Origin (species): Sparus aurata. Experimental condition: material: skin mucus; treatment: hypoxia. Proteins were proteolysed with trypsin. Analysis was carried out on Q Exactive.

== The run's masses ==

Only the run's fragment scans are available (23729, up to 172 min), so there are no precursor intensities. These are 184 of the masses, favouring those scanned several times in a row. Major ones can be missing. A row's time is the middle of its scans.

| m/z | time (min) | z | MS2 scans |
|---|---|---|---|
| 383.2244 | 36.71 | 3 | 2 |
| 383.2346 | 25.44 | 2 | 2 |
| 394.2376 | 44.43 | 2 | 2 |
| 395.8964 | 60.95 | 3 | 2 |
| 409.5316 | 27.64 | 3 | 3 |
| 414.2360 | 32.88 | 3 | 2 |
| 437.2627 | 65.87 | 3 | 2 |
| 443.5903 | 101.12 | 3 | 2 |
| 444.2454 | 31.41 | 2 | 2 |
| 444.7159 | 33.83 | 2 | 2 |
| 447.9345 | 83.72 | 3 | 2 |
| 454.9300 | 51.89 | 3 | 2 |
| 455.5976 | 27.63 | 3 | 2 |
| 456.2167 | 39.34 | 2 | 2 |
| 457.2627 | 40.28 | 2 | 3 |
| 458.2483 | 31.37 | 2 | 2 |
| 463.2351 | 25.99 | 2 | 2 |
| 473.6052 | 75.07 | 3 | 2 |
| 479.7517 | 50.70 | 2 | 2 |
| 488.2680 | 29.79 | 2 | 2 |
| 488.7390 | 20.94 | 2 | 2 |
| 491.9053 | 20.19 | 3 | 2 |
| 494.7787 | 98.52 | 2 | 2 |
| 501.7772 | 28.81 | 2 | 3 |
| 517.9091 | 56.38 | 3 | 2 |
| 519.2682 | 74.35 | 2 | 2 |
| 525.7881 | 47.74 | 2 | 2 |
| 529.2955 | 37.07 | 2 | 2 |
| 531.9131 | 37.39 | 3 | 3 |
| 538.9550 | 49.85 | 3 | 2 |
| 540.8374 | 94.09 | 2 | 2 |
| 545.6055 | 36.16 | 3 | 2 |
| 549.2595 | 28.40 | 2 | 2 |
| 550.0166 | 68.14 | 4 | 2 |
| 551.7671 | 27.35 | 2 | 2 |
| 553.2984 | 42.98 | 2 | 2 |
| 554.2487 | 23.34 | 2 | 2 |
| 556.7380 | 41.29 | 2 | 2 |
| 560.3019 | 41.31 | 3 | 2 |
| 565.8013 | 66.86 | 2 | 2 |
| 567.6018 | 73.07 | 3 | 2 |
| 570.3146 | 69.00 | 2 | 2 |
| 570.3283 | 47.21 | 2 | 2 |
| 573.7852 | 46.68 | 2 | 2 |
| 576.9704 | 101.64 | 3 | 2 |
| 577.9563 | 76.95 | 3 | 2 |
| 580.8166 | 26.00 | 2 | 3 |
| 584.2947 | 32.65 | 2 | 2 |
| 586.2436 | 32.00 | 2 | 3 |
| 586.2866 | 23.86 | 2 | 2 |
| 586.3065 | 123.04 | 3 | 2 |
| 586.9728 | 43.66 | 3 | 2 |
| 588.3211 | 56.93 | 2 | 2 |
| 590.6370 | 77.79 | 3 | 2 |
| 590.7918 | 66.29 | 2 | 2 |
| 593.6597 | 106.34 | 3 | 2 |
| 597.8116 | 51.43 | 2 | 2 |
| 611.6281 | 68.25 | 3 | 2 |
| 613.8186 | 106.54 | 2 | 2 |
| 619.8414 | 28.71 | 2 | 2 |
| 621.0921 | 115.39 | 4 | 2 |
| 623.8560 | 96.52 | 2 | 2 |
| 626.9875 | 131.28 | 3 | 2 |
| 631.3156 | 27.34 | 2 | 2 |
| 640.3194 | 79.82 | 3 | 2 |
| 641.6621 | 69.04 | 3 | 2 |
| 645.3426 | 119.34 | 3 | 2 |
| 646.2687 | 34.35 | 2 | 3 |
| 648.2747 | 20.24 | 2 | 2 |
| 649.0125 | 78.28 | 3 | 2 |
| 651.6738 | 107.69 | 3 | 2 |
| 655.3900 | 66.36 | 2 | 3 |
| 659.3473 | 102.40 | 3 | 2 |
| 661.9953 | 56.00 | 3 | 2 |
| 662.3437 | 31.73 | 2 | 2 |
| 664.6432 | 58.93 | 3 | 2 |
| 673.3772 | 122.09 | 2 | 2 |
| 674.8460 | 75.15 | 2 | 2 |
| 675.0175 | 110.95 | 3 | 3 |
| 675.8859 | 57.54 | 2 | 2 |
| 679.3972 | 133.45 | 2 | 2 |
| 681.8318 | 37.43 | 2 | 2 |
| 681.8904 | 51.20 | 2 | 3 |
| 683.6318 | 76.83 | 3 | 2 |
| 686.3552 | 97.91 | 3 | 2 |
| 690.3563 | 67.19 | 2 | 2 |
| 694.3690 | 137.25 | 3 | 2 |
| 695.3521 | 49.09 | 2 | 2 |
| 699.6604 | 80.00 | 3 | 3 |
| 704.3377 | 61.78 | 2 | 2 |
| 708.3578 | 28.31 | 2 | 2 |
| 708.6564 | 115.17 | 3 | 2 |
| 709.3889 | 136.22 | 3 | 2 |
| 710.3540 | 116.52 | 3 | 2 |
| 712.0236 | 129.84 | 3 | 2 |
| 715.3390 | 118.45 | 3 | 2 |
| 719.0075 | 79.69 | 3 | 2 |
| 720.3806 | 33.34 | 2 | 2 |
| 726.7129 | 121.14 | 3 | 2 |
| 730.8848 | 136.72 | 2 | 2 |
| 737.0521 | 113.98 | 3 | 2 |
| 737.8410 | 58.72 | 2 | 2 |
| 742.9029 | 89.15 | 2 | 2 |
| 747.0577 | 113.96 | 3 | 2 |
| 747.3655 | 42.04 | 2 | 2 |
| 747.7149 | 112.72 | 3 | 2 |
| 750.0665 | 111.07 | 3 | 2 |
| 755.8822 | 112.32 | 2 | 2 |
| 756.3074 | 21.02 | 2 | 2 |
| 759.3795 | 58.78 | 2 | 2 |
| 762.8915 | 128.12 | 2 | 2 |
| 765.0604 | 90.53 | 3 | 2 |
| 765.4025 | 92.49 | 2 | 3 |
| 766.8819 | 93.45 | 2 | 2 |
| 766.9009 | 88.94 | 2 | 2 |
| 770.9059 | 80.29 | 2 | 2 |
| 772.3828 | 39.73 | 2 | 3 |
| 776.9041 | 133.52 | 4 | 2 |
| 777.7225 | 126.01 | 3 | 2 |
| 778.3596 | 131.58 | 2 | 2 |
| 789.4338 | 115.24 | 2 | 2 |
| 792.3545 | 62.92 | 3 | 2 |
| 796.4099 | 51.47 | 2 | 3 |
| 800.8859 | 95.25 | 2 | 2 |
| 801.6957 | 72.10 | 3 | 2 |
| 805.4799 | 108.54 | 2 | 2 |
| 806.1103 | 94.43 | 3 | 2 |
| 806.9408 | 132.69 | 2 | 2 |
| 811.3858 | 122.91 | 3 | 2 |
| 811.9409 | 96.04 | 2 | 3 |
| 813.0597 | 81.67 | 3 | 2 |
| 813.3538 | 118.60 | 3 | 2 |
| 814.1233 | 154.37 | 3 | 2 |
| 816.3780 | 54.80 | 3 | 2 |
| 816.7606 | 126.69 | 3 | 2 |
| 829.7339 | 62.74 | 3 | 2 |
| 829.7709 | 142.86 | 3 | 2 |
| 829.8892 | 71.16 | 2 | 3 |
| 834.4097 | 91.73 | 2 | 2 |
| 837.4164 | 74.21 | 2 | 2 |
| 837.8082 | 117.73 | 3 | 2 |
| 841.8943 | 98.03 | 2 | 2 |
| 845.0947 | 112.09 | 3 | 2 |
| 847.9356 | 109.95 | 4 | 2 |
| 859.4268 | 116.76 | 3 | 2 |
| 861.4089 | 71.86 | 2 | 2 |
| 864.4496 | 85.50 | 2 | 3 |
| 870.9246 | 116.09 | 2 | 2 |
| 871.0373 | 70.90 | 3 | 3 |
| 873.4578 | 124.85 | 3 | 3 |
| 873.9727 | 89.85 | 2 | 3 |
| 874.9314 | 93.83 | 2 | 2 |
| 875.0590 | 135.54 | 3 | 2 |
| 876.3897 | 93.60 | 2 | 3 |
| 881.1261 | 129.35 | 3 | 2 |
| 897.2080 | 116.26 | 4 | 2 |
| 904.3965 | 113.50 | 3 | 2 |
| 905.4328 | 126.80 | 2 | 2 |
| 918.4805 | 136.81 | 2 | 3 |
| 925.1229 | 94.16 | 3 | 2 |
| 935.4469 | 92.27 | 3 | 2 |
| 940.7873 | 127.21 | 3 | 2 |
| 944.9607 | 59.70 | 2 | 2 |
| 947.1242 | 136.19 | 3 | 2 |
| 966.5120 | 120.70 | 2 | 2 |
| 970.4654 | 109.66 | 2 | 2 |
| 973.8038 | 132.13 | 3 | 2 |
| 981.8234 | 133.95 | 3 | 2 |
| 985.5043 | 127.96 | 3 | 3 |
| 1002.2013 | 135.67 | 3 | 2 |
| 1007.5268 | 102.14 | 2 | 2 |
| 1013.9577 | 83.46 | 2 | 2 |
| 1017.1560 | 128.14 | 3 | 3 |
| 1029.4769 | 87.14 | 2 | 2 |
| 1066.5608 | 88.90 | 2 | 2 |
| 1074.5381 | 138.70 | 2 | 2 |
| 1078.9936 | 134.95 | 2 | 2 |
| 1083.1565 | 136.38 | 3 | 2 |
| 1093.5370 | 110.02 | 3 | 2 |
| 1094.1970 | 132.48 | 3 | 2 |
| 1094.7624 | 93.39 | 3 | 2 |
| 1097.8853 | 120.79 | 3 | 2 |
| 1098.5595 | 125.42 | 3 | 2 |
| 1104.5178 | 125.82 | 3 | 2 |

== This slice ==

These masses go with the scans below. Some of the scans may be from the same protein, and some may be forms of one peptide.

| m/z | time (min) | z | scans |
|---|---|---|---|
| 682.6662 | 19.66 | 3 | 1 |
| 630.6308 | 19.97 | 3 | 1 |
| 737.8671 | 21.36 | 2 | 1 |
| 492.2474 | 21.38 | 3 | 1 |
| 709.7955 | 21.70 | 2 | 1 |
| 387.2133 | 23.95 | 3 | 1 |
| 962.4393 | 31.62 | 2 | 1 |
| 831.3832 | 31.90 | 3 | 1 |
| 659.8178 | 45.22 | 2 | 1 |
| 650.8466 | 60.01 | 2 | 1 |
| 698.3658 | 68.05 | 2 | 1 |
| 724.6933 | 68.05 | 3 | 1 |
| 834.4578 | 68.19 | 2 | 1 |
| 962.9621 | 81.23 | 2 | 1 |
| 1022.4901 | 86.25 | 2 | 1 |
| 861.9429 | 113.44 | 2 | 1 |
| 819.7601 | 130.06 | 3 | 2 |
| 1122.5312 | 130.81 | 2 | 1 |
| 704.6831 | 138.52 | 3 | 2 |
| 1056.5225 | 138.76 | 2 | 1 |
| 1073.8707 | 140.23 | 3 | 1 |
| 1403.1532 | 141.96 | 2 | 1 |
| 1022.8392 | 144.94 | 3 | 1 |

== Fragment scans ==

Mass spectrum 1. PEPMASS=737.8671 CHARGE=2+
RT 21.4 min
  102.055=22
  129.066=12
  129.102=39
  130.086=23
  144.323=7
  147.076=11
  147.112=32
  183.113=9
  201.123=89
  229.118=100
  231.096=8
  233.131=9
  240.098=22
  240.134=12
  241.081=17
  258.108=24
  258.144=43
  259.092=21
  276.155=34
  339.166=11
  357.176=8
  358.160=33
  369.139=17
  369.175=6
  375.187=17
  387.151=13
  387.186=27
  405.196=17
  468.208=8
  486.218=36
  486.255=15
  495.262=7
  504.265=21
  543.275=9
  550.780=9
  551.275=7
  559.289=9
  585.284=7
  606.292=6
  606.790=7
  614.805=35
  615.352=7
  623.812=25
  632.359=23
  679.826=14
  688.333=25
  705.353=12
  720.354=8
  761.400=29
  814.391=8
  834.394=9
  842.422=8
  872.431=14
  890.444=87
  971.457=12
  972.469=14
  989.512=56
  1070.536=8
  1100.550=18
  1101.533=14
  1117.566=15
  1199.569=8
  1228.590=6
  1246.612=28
Fragment annotation: {"immonium E": 102.06, "y1-H2O": 129.10, "y1-NH3": 130.09, "y1": 147.11, "a2": 201.12, "b2": 229.12, "internal EE-CO": 231.10, "internal EQ-H2O": 240.10, "internal EE-H2O": 241.08, "internal EQ": 258.11, "y2-H2O": 258.14, "internal EE": 259.09, "y2": 276.16, "internal EQV-H2O": 339.17, "internal EQV": 357.18, "b3": 358.16, "internal EEQ-H2O": 369.14, "internal EEQ": 387.15, "y3-H2O": 387.19, "y3": 405.20, "b4-H2O": 468.21, "b4": 486.22, "y4-H2O": 486.26, "y8++": 495.26, "y4": 504.27, "y9-NH3++": 550.78, "y9++": 559.29, "b5": 585.28, "y10-H2O++": 614.81, "y10++": 623.81, "y5": 632.36, "y11++": 688.33, "y6": 761.40, "y7-H2O": 872.43, "y7": 890.44, "b8": 971.46, "b8 isotope": 972.47, "y8": 989.51, "b9": 1070.54, "y9-NH3": 1100.55, "y9": 1117.57, "b10": 1199.57, "y10": 1246.61}
Peptide candidates:
  VEEQVEEKVEEK [0.99]

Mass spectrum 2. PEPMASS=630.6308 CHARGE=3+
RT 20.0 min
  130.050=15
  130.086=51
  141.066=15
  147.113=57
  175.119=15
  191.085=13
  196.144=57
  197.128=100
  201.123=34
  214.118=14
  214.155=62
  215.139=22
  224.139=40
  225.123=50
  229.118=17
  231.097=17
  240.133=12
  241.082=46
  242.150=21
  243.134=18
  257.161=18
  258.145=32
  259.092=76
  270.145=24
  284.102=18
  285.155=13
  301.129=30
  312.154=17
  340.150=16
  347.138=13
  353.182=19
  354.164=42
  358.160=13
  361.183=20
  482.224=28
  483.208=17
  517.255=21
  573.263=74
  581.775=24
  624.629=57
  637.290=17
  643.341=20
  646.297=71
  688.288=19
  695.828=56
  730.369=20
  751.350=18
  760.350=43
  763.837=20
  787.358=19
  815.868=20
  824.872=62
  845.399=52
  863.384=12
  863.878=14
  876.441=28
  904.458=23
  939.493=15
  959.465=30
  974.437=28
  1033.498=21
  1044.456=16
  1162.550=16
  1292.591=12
Fragment annotation: {"y1-NH3": 130.09, "y1": 147.11, "internal EV-CO": 201.12, "a2": 214.16, "internal LE-CO": 215.14, "b2-H2O": 224.14, "b2-NH3": 225.12, "internal EV": 229.12, "internal EE-CO": 231.10, "internal EE-H2O": 241.08, "b2": 242.15, "internal LE": 243.13, "y2-H2O": 257.16, "y2-NH3": 258.15, "internal EE": 259.09, "internal EEV-H2O": 340.15, "b3-H2O": 353.18, "b3-NH3": 354.16, "internal EEV": 358.16, "b4-H2O": 482.22, "b4-NH3": 483.21, "y9++": 517.26, "y10-NH3++": 573.26, "y10++": 581.78, "precursor-H2O+++": 624.63, "y11-H2O++": 637.29, "y11++": 646.30, "y12++": 695.83, "y13-H2O++": 751.35, "y13++": 760.35, "b13-H2O++": 763.84, "y14-H2O++": 815.87, "y14++": 824.87, "b15-H2O++": 863.38, "b15-NH3++": 863.88, "y8": 904.46, "y9": 1033.50, "y10": 1162.55}
Peptide candidates:
  QLEEVEEENSRSNAQK [0.99]

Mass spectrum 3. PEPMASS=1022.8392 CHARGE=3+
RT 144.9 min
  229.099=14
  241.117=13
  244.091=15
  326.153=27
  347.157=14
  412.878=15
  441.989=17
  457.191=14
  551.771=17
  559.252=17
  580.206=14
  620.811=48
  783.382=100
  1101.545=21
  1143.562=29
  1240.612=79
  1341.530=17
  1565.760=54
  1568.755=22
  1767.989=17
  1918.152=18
Fragment annotation: {"internal PM": 229.10, "internal MPP": 326.15, "internal MPPM": 457.19, "internal PMTQT": 559.25, "y11++": 620.81, "y14++": 783.38, "y10": 1143.56, "y11": 1240.61, "y14": 1565.76}
Peptide candidates:
  WAPMTQTAGLTVLMPPMPPSPANAWC[+57.0215]LK [0.60]

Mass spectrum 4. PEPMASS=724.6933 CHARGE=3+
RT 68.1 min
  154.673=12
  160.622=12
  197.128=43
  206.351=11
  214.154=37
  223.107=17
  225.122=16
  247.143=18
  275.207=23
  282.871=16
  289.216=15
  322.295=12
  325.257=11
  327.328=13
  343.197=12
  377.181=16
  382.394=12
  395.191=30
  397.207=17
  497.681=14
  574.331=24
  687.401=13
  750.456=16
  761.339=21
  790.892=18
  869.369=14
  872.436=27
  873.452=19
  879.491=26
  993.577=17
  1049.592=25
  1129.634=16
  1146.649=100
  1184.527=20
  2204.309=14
Fragment annotation: {"a2": 214.15, "b2-NH3": 225.12, "y2": 275.21, "b3": 343.20, "internal PGLE": 397.21, "b7-H2O": 761.34, "y7": 879.49, "y9": 1049.59, "y10": 1146.65}
Peptide candidates:
  QLTSYGESC[+57.0215]PGLEQYAIKK [0.90]

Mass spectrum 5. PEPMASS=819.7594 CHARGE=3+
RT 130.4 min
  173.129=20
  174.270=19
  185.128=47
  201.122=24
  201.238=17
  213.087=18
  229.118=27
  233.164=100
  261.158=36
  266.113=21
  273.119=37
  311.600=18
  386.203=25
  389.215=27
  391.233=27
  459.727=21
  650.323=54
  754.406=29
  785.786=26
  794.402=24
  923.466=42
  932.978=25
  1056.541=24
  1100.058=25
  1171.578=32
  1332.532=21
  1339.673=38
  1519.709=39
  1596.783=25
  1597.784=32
Fragment annotation: {"a2": 233.16, "b2": 261.16, "internal SGQ": 273.12, "internal LSGQ": 386.20, "y3": 389.22, "y6": 794.40, "y13": 1596.78, "y13 isotope": 1597.78}
Peptide candidates:
  FLSGQLSKPTTDFLQEYLQNK [0.60]

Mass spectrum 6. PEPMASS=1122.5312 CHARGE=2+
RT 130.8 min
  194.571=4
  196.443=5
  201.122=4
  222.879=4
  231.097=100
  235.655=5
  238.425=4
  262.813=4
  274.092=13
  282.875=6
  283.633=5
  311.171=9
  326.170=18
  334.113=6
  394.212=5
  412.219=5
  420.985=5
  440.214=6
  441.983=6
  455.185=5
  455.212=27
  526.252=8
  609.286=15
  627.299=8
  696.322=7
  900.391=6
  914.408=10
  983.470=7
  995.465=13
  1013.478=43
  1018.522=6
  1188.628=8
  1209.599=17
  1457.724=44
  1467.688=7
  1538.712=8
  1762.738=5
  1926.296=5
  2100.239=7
Fragment annotation: {"y2": 231.10, "internal PVE": 326.17, "internal PVEE": 455.21, "internal PVEEA": 526.25, "internal PVEEAT": 627.30, "b9": 914.41, "b10-H2O": 995.47, "b10": 1013.48, "b12": 1209.60, "b14": 1467.69, "b15": 1538.71}
Peptide candidates:
  LGLGIDDDDVPVEEATSTSVPD [0.90]

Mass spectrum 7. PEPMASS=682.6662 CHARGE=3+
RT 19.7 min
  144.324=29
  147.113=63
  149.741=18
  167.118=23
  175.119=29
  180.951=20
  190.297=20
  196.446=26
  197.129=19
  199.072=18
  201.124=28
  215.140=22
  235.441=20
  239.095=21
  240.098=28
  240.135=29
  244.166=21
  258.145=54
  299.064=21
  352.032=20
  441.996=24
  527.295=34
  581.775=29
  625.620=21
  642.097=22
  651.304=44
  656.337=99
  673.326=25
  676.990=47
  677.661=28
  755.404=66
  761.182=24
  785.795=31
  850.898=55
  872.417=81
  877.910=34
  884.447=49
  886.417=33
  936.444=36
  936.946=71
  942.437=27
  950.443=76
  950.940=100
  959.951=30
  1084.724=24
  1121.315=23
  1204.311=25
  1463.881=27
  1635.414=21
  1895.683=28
Fragment annotation: {"y1": 147.11, "y2-NH3": 258.15, "b4": 527.30, "y10++": 581.78, "b5": 656.34, "precursor-NH3+++": 676.99, "b6": 755.40, "b14++": 850.90, "y15-H2O++": 872.42, "b7": 884.45, "b15++": 886.42, "y16-H2O++": 936.44, "y16-H2O++ isotope": 936.95, "b16++": 950.44, "b16++ isotope": 950.94}
Peptide candidates:
  RQLEEVEEENSRSNAQK [0.90]

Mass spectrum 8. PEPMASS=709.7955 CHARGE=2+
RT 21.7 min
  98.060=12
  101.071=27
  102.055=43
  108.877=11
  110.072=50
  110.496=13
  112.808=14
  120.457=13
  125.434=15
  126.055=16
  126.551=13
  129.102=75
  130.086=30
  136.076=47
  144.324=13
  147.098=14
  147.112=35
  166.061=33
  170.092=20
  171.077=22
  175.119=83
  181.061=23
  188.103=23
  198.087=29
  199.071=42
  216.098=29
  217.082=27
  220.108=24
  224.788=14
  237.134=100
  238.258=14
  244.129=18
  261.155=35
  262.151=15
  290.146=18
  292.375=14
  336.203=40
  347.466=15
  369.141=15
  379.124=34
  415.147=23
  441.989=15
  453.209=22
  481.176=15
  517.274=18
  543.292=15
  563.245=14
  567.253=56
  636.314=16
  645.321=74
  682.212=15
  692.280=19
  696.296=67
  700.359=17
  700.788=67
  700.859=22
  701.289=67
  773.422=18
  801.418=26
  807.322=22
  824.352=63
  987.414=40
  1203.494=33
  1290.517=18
Fragment annotation: {"a1": 101.07, "immonium E": 102.06, "immonium Y": 136.08, "y1": 175.12, "a2": 188.10, "b2-H2O": 198.09, "b2-NH3": 199.07, "b2": 216.10, "internal SE": 217.08, "y2": 290.15, "b4-NH3": 415.15, "y3": 453.21, "y4": 567.25, "y5": 696.30, "precursor-H2O++": 700.79, "precursor-H2O++ isotope": 701.29, "y6-NH3": 807.32, "y6": 824.35, "y7": 987.41, "y9": 1203.49, "y10": 1290.52}
Peptide candidates:
  QSSEYQENYDR [0.99]

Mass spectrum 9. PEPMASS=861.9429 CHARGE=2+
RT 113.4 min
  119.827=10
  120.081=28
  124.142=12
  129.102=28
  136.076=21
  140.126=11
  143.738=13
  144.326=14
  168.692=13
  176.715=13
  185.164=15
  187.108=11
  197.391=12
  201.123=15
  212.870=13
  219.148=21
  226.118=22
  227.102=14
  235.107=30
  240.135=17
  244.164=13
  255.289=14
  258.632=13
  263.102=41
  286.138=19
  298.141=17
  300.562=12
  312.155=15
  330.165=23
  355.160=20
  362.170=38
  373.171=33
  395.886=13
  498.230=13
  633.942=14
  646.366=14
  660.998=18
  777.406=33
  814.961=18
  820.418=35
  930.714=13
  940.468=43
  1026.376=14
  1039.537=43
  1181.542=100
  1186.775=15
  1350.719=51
Fragment annotation: {"immonium F": 120.08, "immonium Y": 136.08, "b2-H2O": 226.12, "b2-NH3": 227.10, "b3-H2O": 355.16, "b3": 373.17, "y5": 646.37, "y6": 777.41, "y7": 940.47, "y8": 1039.54, "y11": 1350.72}
Peptide candidates:
  DKEPTIVYMPLFNR [0.90]

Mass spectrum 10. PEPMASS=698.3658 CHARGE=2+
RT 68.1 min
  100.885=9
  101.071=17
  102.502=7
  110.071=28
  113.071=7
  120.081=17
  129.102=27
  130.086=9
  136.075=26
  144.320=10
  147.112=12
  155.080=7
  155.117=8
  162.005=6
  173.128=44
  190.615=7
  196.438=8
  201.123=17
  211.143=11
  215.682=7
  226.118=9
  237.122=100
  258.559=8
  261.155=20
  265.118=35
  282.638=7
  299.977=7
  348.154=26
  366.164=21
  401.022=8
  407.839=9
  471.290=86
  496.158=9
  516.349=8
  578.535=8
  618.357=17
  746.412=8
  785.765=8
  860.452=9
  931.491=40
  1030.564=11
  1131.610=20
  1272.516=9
Fragment annotation: {"immonium Q": 101.07, "immonium F": 120.08, "y1-H2O": 129.10, "y1-NH3": 130.09, "immonium Y": 136.08, "y1": 147.11, "internal TV-CO": 173.13, "internal TV": 201.12, "internal PL": 211.14, "a2": 237.12, "y2": 261.16, "b2": 265.12, "b3-H2O": 348.15, "b3": 366.16, "y4": 471.29, "y5": 618.36, "y6": 746.41, "y7": 860.45, "y8": 931.49, "y9": 1030.56, "y10": 1131.61}
Peptide candidates:
  TYTVANQFPLNK [0.99]

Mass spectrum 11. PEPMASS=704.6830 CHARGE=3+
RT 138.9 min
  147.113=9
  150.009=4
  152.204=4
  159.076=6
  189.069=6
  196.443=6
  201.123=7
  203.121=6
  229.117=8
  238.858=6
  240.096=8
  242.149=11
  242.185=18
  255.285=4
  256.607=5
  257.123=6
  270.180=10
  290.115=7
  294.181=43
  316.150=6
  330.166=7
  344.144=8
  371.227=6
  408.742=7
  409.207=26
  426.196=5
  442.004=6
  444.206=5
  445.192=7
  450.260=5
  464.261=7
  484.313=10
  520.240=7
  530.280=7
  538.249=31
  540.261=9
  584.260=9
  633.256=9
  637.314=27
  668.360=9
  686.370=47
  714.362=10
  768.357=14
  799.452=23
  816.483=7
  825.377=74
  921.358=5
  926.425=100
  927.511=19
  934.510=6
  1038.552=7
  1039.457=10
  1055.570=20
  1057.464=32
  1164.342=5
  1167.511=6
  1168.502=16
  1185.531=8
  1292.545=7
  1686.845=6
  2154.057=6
Fragment annotation: {"y1": 147.11, "internal TG": 159.08, "internal GM": 189.07, "internal DL-CO": 201.12, "internal DL": 229.12, "internal LQ": 242.15, "b2": 242.19, "internal QQ": 257.12, "internal MTG": 290.12, "y2": 294.18, "internal SDL": 316.15, "internal LES": 330.17, "internal VED": 344.14, "internal KLE": 371.23, "y3": 409.21, "internal SDLQ": 444.21, "internal LESD": 445.19, "b8++": 464.26, "b4": 484.31, "y4-H2O": 520.24, "y4": 538.25, "y10-H2O++": 584.26, "y5": 637.31, "b6-H2O": 668.36, "b6": 686.37, "y6": 768.36, "b7": 799.45, "y7": 825.38, "y8": 926.43, "b8": 927.51, "b9-NH3": 1038.55, "y9-H2O": 1039.46, "b9": 1055.57, "y9": 1057.46, "y10-H2O": 1167.51, "y10-NH3": 1168.50, "y10": 1185.53}
Peptide candidates:
  LKLESDLQQMTGMVEDFK [0.99]

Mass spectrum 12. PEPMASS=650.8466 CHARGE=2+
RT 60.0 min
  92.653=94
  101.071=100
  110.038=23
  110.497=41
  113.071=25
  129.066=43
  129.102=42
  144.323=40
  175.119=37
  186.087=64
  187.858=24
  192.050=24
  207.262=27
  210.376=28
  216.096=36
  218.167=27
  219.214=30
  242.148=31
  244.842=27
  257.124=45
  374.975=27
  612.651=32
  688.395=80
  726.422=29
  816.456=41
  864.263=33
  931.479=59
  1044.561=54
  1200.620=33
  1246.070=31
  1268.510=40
Fragment annotation: {"a2": 101.07, "b2": 129.07, "y1": 175.12, "b3": 257.12, "y6": 688.40, "y7": 816.46, "y8": 931.48, "y9": 1044.56}
Peptide candidates:
  AGQLDQSEALLR [0.99]

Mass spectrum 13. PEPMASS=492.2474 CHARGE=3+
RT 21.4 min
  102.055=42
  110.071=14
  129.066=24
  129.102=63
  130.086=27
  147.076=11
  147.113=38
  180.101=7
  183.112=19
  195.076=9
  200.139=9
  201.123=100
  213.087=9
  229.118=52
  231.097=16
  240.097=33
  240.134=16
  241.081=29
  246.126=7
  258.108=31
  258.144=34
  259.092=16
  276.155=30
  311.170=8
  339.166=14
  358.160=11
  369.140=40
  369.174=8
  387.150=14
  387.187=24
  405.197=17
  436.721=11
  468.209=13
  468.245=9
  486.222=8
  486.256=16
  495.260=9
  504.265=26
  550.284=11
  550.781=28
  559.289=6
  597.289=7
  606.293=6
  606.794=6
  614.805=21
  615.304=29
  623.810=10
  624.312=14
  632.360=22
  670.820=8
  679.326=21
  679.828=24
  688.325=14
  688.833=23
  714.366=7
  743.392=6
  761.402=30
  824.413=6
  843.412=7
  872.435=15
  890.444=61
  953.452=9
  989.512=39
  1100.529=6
Same neutral mass as scan 1, in a different charge state and at about the same time. Recurring here: scan 1's y5, y6, y7, y8, y8++, y9++, y10++ and y11++.
Fragment annotation: {"immonium E": 102.06, "y1-H2O": 129.10, "y1-NH3": 130.09, "y1": 147.11, "a2": 201.12, "b2": 229.12, "internal EE-CO": 231.10, "internal EQ-H2O": 240.10, "internal EE-H2O": 241.08, "internal EQ": 258.11, "y2-H2O": 258.14, "internal EE": 259.09, "y2": 276.16, "b3": 358.16, "internal EEQ-H2O": 369.14, "internal EEQ": 387.15, "y3-H2O": 387.19, "y3": 405.20, "y7-H2O++": 436.72, "b4-H2O": 468.21, "b4": 486.22, "y4-H2O": 486.26, "y8++": 495.26, "y4": 504.27, "y9-H2O++": 550.28, "y9-NH3++": 550.78, "y9++": 559.29, "y10-H2O++": 614.81, "y10-H2O++ isotope": 615.30, "y10++": 623.81, "y10++ isotope": 624.31, "y5": 632.36, "y11-H2O++": 679.33, "y11-H2O++ isotope": 679.83, "y11++": 688.33, "y11++ isotope": 688.83, "y6-H2O": 743.39, "y6": 761.40, "y7-H2O": 872.44, "y7": 890.44, "b8-H2O": 953.45, "y8": 989.51}
Peptide candidates:
  VEEQVEEKVEEK [0.99]

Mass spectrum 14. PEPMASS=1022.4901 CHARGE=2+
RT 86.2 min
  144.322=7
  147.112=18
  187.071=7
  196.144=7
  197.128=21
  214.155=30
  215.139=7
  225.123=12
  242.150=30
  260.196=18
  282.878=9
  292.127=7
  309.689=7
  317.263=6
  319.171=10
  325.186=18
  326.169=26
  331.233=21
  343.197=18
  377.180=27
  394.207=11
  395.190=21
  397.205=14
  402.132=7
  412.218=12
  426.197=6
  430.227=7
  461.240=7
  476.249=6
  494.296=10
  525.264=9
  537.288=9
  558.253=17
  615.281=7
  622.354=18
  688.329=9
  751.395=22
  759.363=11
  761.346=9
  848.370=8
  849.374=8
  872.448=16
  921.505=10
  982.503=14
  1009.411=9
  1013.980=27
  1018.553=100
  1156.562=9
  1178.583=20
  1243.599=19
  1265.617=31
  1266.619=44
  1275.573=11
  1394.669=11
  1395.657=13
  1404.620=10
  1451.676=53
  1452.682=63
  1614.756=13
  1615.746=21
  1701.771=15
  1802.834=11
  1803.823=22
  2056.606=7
Relative to scan 4, the neutral mass is about 128.09 Da lighter. The peaks in common include that scan's b3. Moved by the same mass: that scan's y2 to 147.11 (y1 here), y7 to 751.40 (y6 here), y9 to 921.51 (y8 here), y10 to 1018.55 (y9 here).
Fragment annotation: {"y1": 147.11, "internal GE": 187.07, "internal LT-H2O": 197.13, "a2": 214.16, "internal LT": 215.14, "b2-NH3": 225.12, "b2": 242.15, "y2": 260.20, "internal QY": 292.13, "b3-H2O": 325.19, "b3-NH3": 326.17, "y3": 331.23, "b3": 343.20, "internal PGLE": 397.21, "b4-H2O": 412.22, "b4": 430.23, "internal QYAI": 476.25, "y4": 494.30, "internal PGLEQ": 525.26, "y5": 622.35, "internal PGLEQY": 688.33, "y6": 751.40, "b7-H2O": 761.35, "b8-H2O": 848.37, "b8-H2O isotope": 849.37, "y8": 921.51, "precursor-NH3++": 1013.98, "y9": 1018.55, "y10": 1178.58, "y11": 1265.62, "y11 isotope": 1266.62, "b12-H2O": 1275.57, "y12": 1394.67, "y13": 1451.68, "y13 isotope": 1452.68, "y14": 1614.76, "y14 isotope": 1615.75, "y15": 1701.77, "y16": 1802.83, "y16 isotope": 1803.82}
Peptide candidates:
  QLTSYGESC[+57.0215]PGLEQYAIK [0.99]

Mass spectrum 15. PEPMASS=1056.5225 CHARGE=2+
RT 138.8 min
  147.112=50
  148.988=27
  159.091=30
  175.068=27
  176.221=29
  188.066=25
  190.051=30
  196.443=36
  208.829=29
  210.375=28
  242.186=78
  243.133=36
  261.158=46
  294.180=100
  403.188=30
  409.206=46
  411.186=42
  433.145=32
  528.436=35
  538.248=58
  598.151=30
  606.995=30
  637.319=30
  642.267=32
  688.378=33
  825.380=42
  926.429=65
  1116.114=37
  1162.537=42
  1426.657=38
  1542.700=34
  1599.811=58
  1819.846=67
Same neutral mass as scan 11, in a different charge state and at about the same time. The peaks in common include scan 11's b2, y1, y2, y3, y4, y5, y7 and y8.
Fragment annotation: {"y1": 147.11, "b2": 242.19, "y2": 294.18, "y3": 409.21, "y4": 538.25, "y5": 637.32, "y7": 825.38, "y8": 926.43, "y12": 1426.66}
Peptide candidates:
  LKLESDLQQMTGMVEDFK [0.99]

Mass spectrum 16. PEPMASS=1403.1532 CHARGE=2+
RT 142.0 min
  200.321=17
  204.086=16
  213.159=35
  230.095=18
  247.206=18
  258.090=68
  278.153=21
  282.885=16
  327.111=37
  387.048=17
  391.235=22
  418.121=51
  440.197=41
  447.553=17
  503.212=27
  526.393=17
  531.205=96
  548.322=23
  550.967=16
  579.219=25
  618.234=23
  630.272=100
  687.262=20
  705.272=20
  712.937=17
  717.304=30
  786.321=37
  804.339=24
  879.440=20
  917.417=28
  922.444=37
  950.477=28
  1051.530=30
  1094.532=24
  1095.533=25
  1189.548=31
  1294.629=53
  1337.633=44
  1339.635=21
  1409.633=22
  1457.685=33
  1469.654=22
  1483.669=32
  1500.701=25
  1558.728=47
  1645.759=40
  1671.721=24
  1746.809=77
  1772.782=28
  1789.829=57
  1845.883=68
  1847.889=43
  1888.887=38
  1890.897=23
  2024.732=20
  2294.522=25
Fragment annotation: {"b2": 213.16, "y2": 278.15, "y3": 391.24, "internal PC[+57.0215]C[+57.0215]": 418.12, "internal PC[+57.0215]C[+57.0215]I": 531.21, "y4": 548.32, "internal PC[+57.0215]C[+57.0215]IV": 630.27, "b7-H2O": 786.32, "b7": 804.34, "b8": 917.42, "y7": 922.44, "y9": 1094.53, "y9 isotope": 1095.53, "y11": 1337.63, "y12-NH3": 1483.67, "y12": 1500.70, "y15-NH3": 1772.78, "y15": 1789.83, "y16": 1888.89}
Peptide candidates:
  LVSSPC[+57.0215]C[+57.0215]IVTSTYGWTANMER[+0.9840]IMK [0.40]

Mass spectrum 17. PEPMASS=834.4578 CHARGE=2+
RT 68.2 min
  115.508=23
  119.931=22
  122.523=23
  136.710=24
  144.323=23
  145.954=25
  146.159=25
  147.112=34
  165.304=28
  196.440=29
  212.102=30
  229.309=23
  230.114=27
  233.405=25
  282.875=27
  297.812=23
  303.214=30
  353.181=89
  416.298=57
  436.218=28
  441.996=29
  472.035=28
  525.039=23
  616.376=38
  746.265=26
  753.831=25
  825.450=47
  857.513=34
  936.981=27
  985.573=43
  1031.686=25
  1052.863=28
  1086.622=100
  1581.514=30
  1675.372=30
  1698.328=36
Fragment annotation: {"y1": 147.11, "internal QT-H2O": 212.10, "internal QT": 230.11, "y2": 303.21, "b3": 353.18, "y3": 416.30, "b4-H2O": 436.22, "y5": 616.38, "precursor-H2O++": 825.45, "y7": 857.51, "y8": 985.57, "y9": 1086.62}
Peptide candidates:
  [-17.0265]-QIQTQTQQLAELRK [0.99]

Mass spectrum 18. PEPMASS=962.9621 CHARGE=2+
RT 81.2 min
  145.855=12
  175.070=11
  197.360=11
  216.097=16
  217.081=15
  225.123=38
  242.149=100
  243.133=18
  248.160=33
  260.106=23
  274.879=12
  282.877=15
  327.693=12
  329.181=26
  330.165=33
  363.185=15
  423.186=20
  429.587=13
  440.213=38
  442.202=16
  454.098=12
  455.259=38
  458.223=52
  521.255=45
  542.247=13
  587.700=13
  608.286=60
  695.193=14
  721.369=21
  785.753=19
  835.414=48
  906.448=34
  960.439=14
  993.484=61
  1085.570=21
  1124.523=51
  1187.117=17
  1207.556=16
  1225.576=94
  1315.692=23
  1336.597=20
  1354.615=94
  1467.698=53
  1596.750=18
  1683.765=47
Fragment annotation: {"internal SS": 175.07, "internal QS": 216.10, "internal SE": 217.08, "b2-NH3": 225.12, "b2": 242.15, "internal EI": 243.13, "y2": 248.16, "b3": 329.18, "internal SEI": 330.17, "y3": 363.19, "b4-H2O": 440.21, "b4": 458.22, "y5": 521.26, "y6": 608.29, "y7": 721.37, "y8": 835.41, "y9": 906.45, "y10": 993.48, "y11": 1124.52, "y12-H2O": 1207.56, "y12": 1225.58, "y13-H2O": 1336.60, "y13": 1354.62, "y14": 1467.70, "y15": 1596.75, "y16": 1683.77}
Peptide candidates:
  LQSEIETMSANLSSADTK [0.99]

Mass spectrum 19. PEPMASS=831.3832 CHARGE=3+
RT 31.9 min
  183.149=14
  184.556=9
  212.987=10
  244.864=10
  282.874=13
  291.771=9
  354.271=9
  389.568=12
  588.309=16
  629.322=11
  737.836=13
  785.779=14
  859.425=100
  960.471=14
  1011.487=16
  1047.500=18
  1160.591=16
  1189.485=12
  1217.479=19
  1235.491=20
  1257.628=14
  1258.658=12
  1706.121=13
Fragment annotation: {"y6": 588.31, "y13++": 629.32, "y9": 859.43, "y10": 960.47, "y11": 1047.50, "y12": 1160.59, "b12-H2O": 1217.48, "b12": 1235.49, "y13": 1257.63}
Peptide candidates:
  EDPARGC[+57.0215]STSSSPLSTPSSSAAPSR [0.90]

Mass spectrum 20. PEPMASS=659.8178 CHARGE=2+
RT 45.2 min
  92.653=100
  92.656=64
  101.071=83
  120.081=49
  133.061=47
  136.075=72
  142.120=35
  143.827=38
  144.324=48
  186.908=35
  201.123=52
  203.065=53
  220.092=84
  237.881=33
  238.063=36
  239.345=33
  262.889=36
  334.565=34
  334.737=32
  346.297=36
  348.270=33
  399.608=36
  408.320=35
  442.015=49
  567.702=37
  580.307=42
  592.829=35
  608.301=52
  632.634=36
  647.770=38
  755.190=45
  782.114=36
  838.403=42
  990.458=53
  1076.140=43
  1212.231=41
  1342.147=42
Fragment annotation: {"immonium Q": 101.07, "y1": 133.06, "immonium Y": 136.08, "b2": 201.12, "y2-NH3": 203.07, "y2": 220.09, "internal PPEGQV": 608.30, "y9": 990.46}
Peptide candidates:
  LSQPPEGQVYSN [0.90]

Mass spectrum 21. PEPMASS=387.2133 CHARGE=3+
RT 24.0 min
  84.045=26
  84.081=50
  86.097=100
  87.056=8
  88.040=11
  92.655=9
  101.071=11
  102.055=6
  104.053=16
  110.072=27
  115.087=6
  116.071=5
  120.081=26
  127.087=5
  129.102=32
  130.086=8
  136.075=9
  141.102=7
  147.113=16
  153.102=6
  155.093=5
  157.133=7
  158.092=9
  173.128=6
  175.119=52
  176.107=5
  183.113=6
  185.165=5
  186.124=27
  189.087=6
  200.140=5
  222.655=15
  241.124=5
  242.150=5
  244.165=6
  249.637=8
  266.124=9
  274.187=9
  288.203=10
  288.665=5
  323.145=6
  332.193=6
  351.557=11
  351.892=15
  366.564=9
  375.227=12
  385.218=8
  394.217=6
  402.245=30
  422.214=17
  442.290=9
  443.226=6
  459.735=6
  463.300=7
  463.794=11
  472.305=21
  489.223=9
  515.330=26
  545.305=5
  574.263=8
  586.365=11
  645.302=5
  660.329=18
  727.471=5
Fragment annotation: {"immonium Q-NH3": 84.05, "immonium K-NH3": 84.08, "immonium L/I": 86.10, "immonium D": 88.04, "immonium Q": 101.07, "immonium M": 104.05, "y1-NH3": 158.09, "y1": 175.12, "b2-NH3": 183.11, "b2": 200.14, "y2": 274.19, "y3-NH3": 385.22, "y3": 402.25, "b4": 443.23, "y4": 515.33, "b5": 574.26, "y5": 586.37, "b6": 645.30}
Peptide candidates:
  AKQDMALQVR [0.99]

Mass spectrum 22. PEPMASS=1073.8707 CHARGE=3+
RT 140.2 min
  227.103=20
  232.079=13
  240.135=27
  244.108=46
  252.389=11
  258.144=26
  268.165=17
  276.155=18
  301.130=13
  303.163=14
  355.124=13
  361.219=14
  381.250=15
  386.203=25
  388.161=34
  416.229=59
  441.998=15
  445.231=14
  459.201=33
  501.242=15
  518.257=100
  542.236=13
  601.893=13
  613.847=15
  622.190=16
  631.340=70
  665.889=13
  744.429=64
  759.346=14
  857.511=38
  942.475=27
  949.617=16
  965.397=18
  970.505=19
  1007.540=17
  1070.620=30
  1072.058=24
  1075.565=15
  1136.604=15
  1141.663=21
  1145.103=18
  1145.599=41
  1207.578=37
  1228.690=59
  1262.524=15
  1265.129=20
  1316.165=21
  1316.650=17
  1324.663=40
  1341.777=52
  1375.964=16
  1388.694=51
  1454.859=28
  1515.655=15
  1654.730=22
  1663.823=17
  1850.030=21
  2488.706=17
Fragment annotation: {"b3-H2O": 240.14, "internal GW": 244.11, "b3": 258.14, "y2": 276.16, "internal GWG": 301.13, "y3-H2O": 386.20, "internal SGWG": 388.16, "b5": 501.24, "y4": 518.26, "y5": 631.34, "y6": 744.43, "y7": 857.51, "y9": 1070.62, "y10": 1141.66, "y20++": 1145.10, "y20++ isotope": 1145.60, "y11": 1228.69, "y22-H2O++": 1265.13, "y23-NH3++": 1316.17, "y23++": 1324.66, "y12": 1341.78, "y25++": 1388.69, "y13": 1454.86, "y17": 1850.03}
Peptide candidates:
  ISGWGATEEFEYGSNHLLSANVLLINQEK [0.99]

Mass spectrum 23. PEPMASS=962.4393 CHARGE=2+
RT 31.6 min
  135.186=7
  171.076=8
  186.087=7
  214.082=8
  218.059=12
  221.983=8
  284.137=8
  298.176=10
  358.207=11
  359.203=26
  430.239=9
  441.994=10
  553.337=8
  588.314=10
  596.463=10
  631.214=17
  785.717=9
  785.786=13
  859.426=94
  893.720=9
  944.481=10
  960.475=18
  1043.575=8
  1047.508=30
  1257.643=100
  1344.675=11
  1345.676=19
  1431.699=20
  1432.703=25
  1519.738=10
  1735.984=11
Relative to scan 19, the neutral mass is about 568.26 Da lighter. The peaks in common include that scan's y6, y9, y10, y11 and y13.
Fragment annotation: {"b2": 218.06, "internal SPL": 298.18, "y3": 359.20, "y4": 430.24, "y6": 588.31, "y9": 859.43, "y10": 960.48, "y11": 1047.51, "y13": 1257.64, "y14": 1344.68, "y15": 1431.70, "y15 isotope": 1432.70}
Peptide candidates:
  GC[+57.0215]STSSSPLSTPSSSAAPSR [0.99]

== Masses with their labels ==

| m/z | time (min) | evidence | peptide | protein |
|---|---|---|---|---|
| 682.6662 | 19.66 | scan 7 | RQLEEVEEENSRSNAQK | myh14 |
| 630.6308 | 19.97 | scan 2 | QLEEVEEENSRSNAQK | myh14 |
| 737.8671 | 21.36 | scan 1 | VEEQVEEKVEEK | Keratin, type II cytoskeletal 8-like (A0A671XHD7) (or a close relative) |
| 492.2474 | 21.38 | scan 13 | VEEQVEEKVEEK | Keratin, type II cytoskeletal 8-like (A0A671XHD7) (or a close relative) |
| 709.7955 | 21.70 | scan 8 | QSSEYQENYDR | MCCC2 |
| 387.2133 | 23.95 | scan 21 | AKQDMALQVR | Keratin, type II cytoskeletal 8-like (A0A671XHD7) (or a close relative) |
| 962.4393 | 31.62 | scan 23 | GC[+57.0215]STSSSPLSTPSSSAAPSR | CORO7 |
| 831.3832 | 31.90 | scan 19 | EDPARGC[+57.0215]STSSSPLSTPSSSAAPSR | CORO7 |
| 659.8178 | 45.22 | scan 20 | LSQPPEGQVYSN | Ubiquitin-conjugating enzyme E2 variant 1 (A0A671TQ49) |
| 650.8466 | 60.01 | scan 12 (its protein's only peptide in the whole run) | AGQLDQSEALLR | si:ch211-114c17.1 (rests on one peptide) |
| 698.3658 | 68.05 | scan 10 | TYTVANQFPLNK | FARSB |
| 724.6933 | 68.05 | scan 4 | QLTSYGESC[+57.0215]PGLEQYAIKK | CCT8 |
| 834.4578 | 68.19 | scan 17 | [-17.0265]-QIQTQTQQLAELRK | myh14 |
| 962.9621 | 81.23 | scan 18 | LQSEIETMSANLSSADTK | myh14 |
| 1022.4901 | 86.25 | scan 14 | QLTSYGESC[+57.0215]PGLEQYAIK | CCT8 |
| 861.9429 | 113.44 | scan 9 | DKEPTIVYMPLFNR | Cytosolic phospholipase A2 gamma-like (A0A671V3Z8) |
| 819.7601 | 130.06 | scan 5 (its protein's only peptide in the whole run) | FLSGQLSKPTTDFLQEYLQNK (uncertain) | akap8l, if the peptide is right (rests on one peptide) |
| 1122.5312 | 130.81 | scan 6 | LGLGIDDDDVPVEEATSTSVPD | HSP90AB1 |
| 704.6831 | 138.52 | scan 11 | LKLESDLQQMTGMVEDFK | Keratin, type II cytoskeletal 8-like (A0A671XHD7) (or a close relative) |
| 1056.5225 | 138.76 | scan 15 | LKLESDLQQMTGMVEDFK | Keratin, type II cytoskeletal 8-like (A0A671XHD7) (or a close relative) |
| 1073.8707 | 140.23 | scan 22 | ISGWGATEEFEYGSNHLLSANVLLINQEK | trypsin (A0A671WY39) |
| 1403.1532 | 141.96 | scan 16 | LVSSPC[+57.0215]C[+57.0215]IVTSTYGWTANMER[+0.9840]IMK (only a guess) | HSP90AB1, if the peptide is right |
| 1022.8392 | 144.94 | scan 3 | WAPMTQTAGLTVLMPPMPPSPANAWC[+57.0215]LK (uncertain) | FUCA1, if the peptide is right |

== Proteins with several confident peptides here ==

- Scans 1, 11, 13, 15 and 21: 3 peptides of Keratin, type II cytoskeletal 8-like (LOC115583920, A0A671XHD7). These scans cover residues 228-245, 432-441 and 562-573 of its 613 residues.
- Scans 2, 7, 17 and 18: 4 peptides of Myosin-10-like (myh14, A0A671X426). These scans cover residues 1329-1346, 1409-1422 and 1928-1944 of its 2039 residues.
- Scans 4 and 14: 2 peptides of T-complex protein 1 subunit theta (CCT8, A0A671WRU4). These scans cover residues 422-440 of its 557 residues.
- Scans 19 and 23: 2 peptides of Coronin (CORO7, A0A671Y994). These scans cover residues 418-442 of its 930 residues.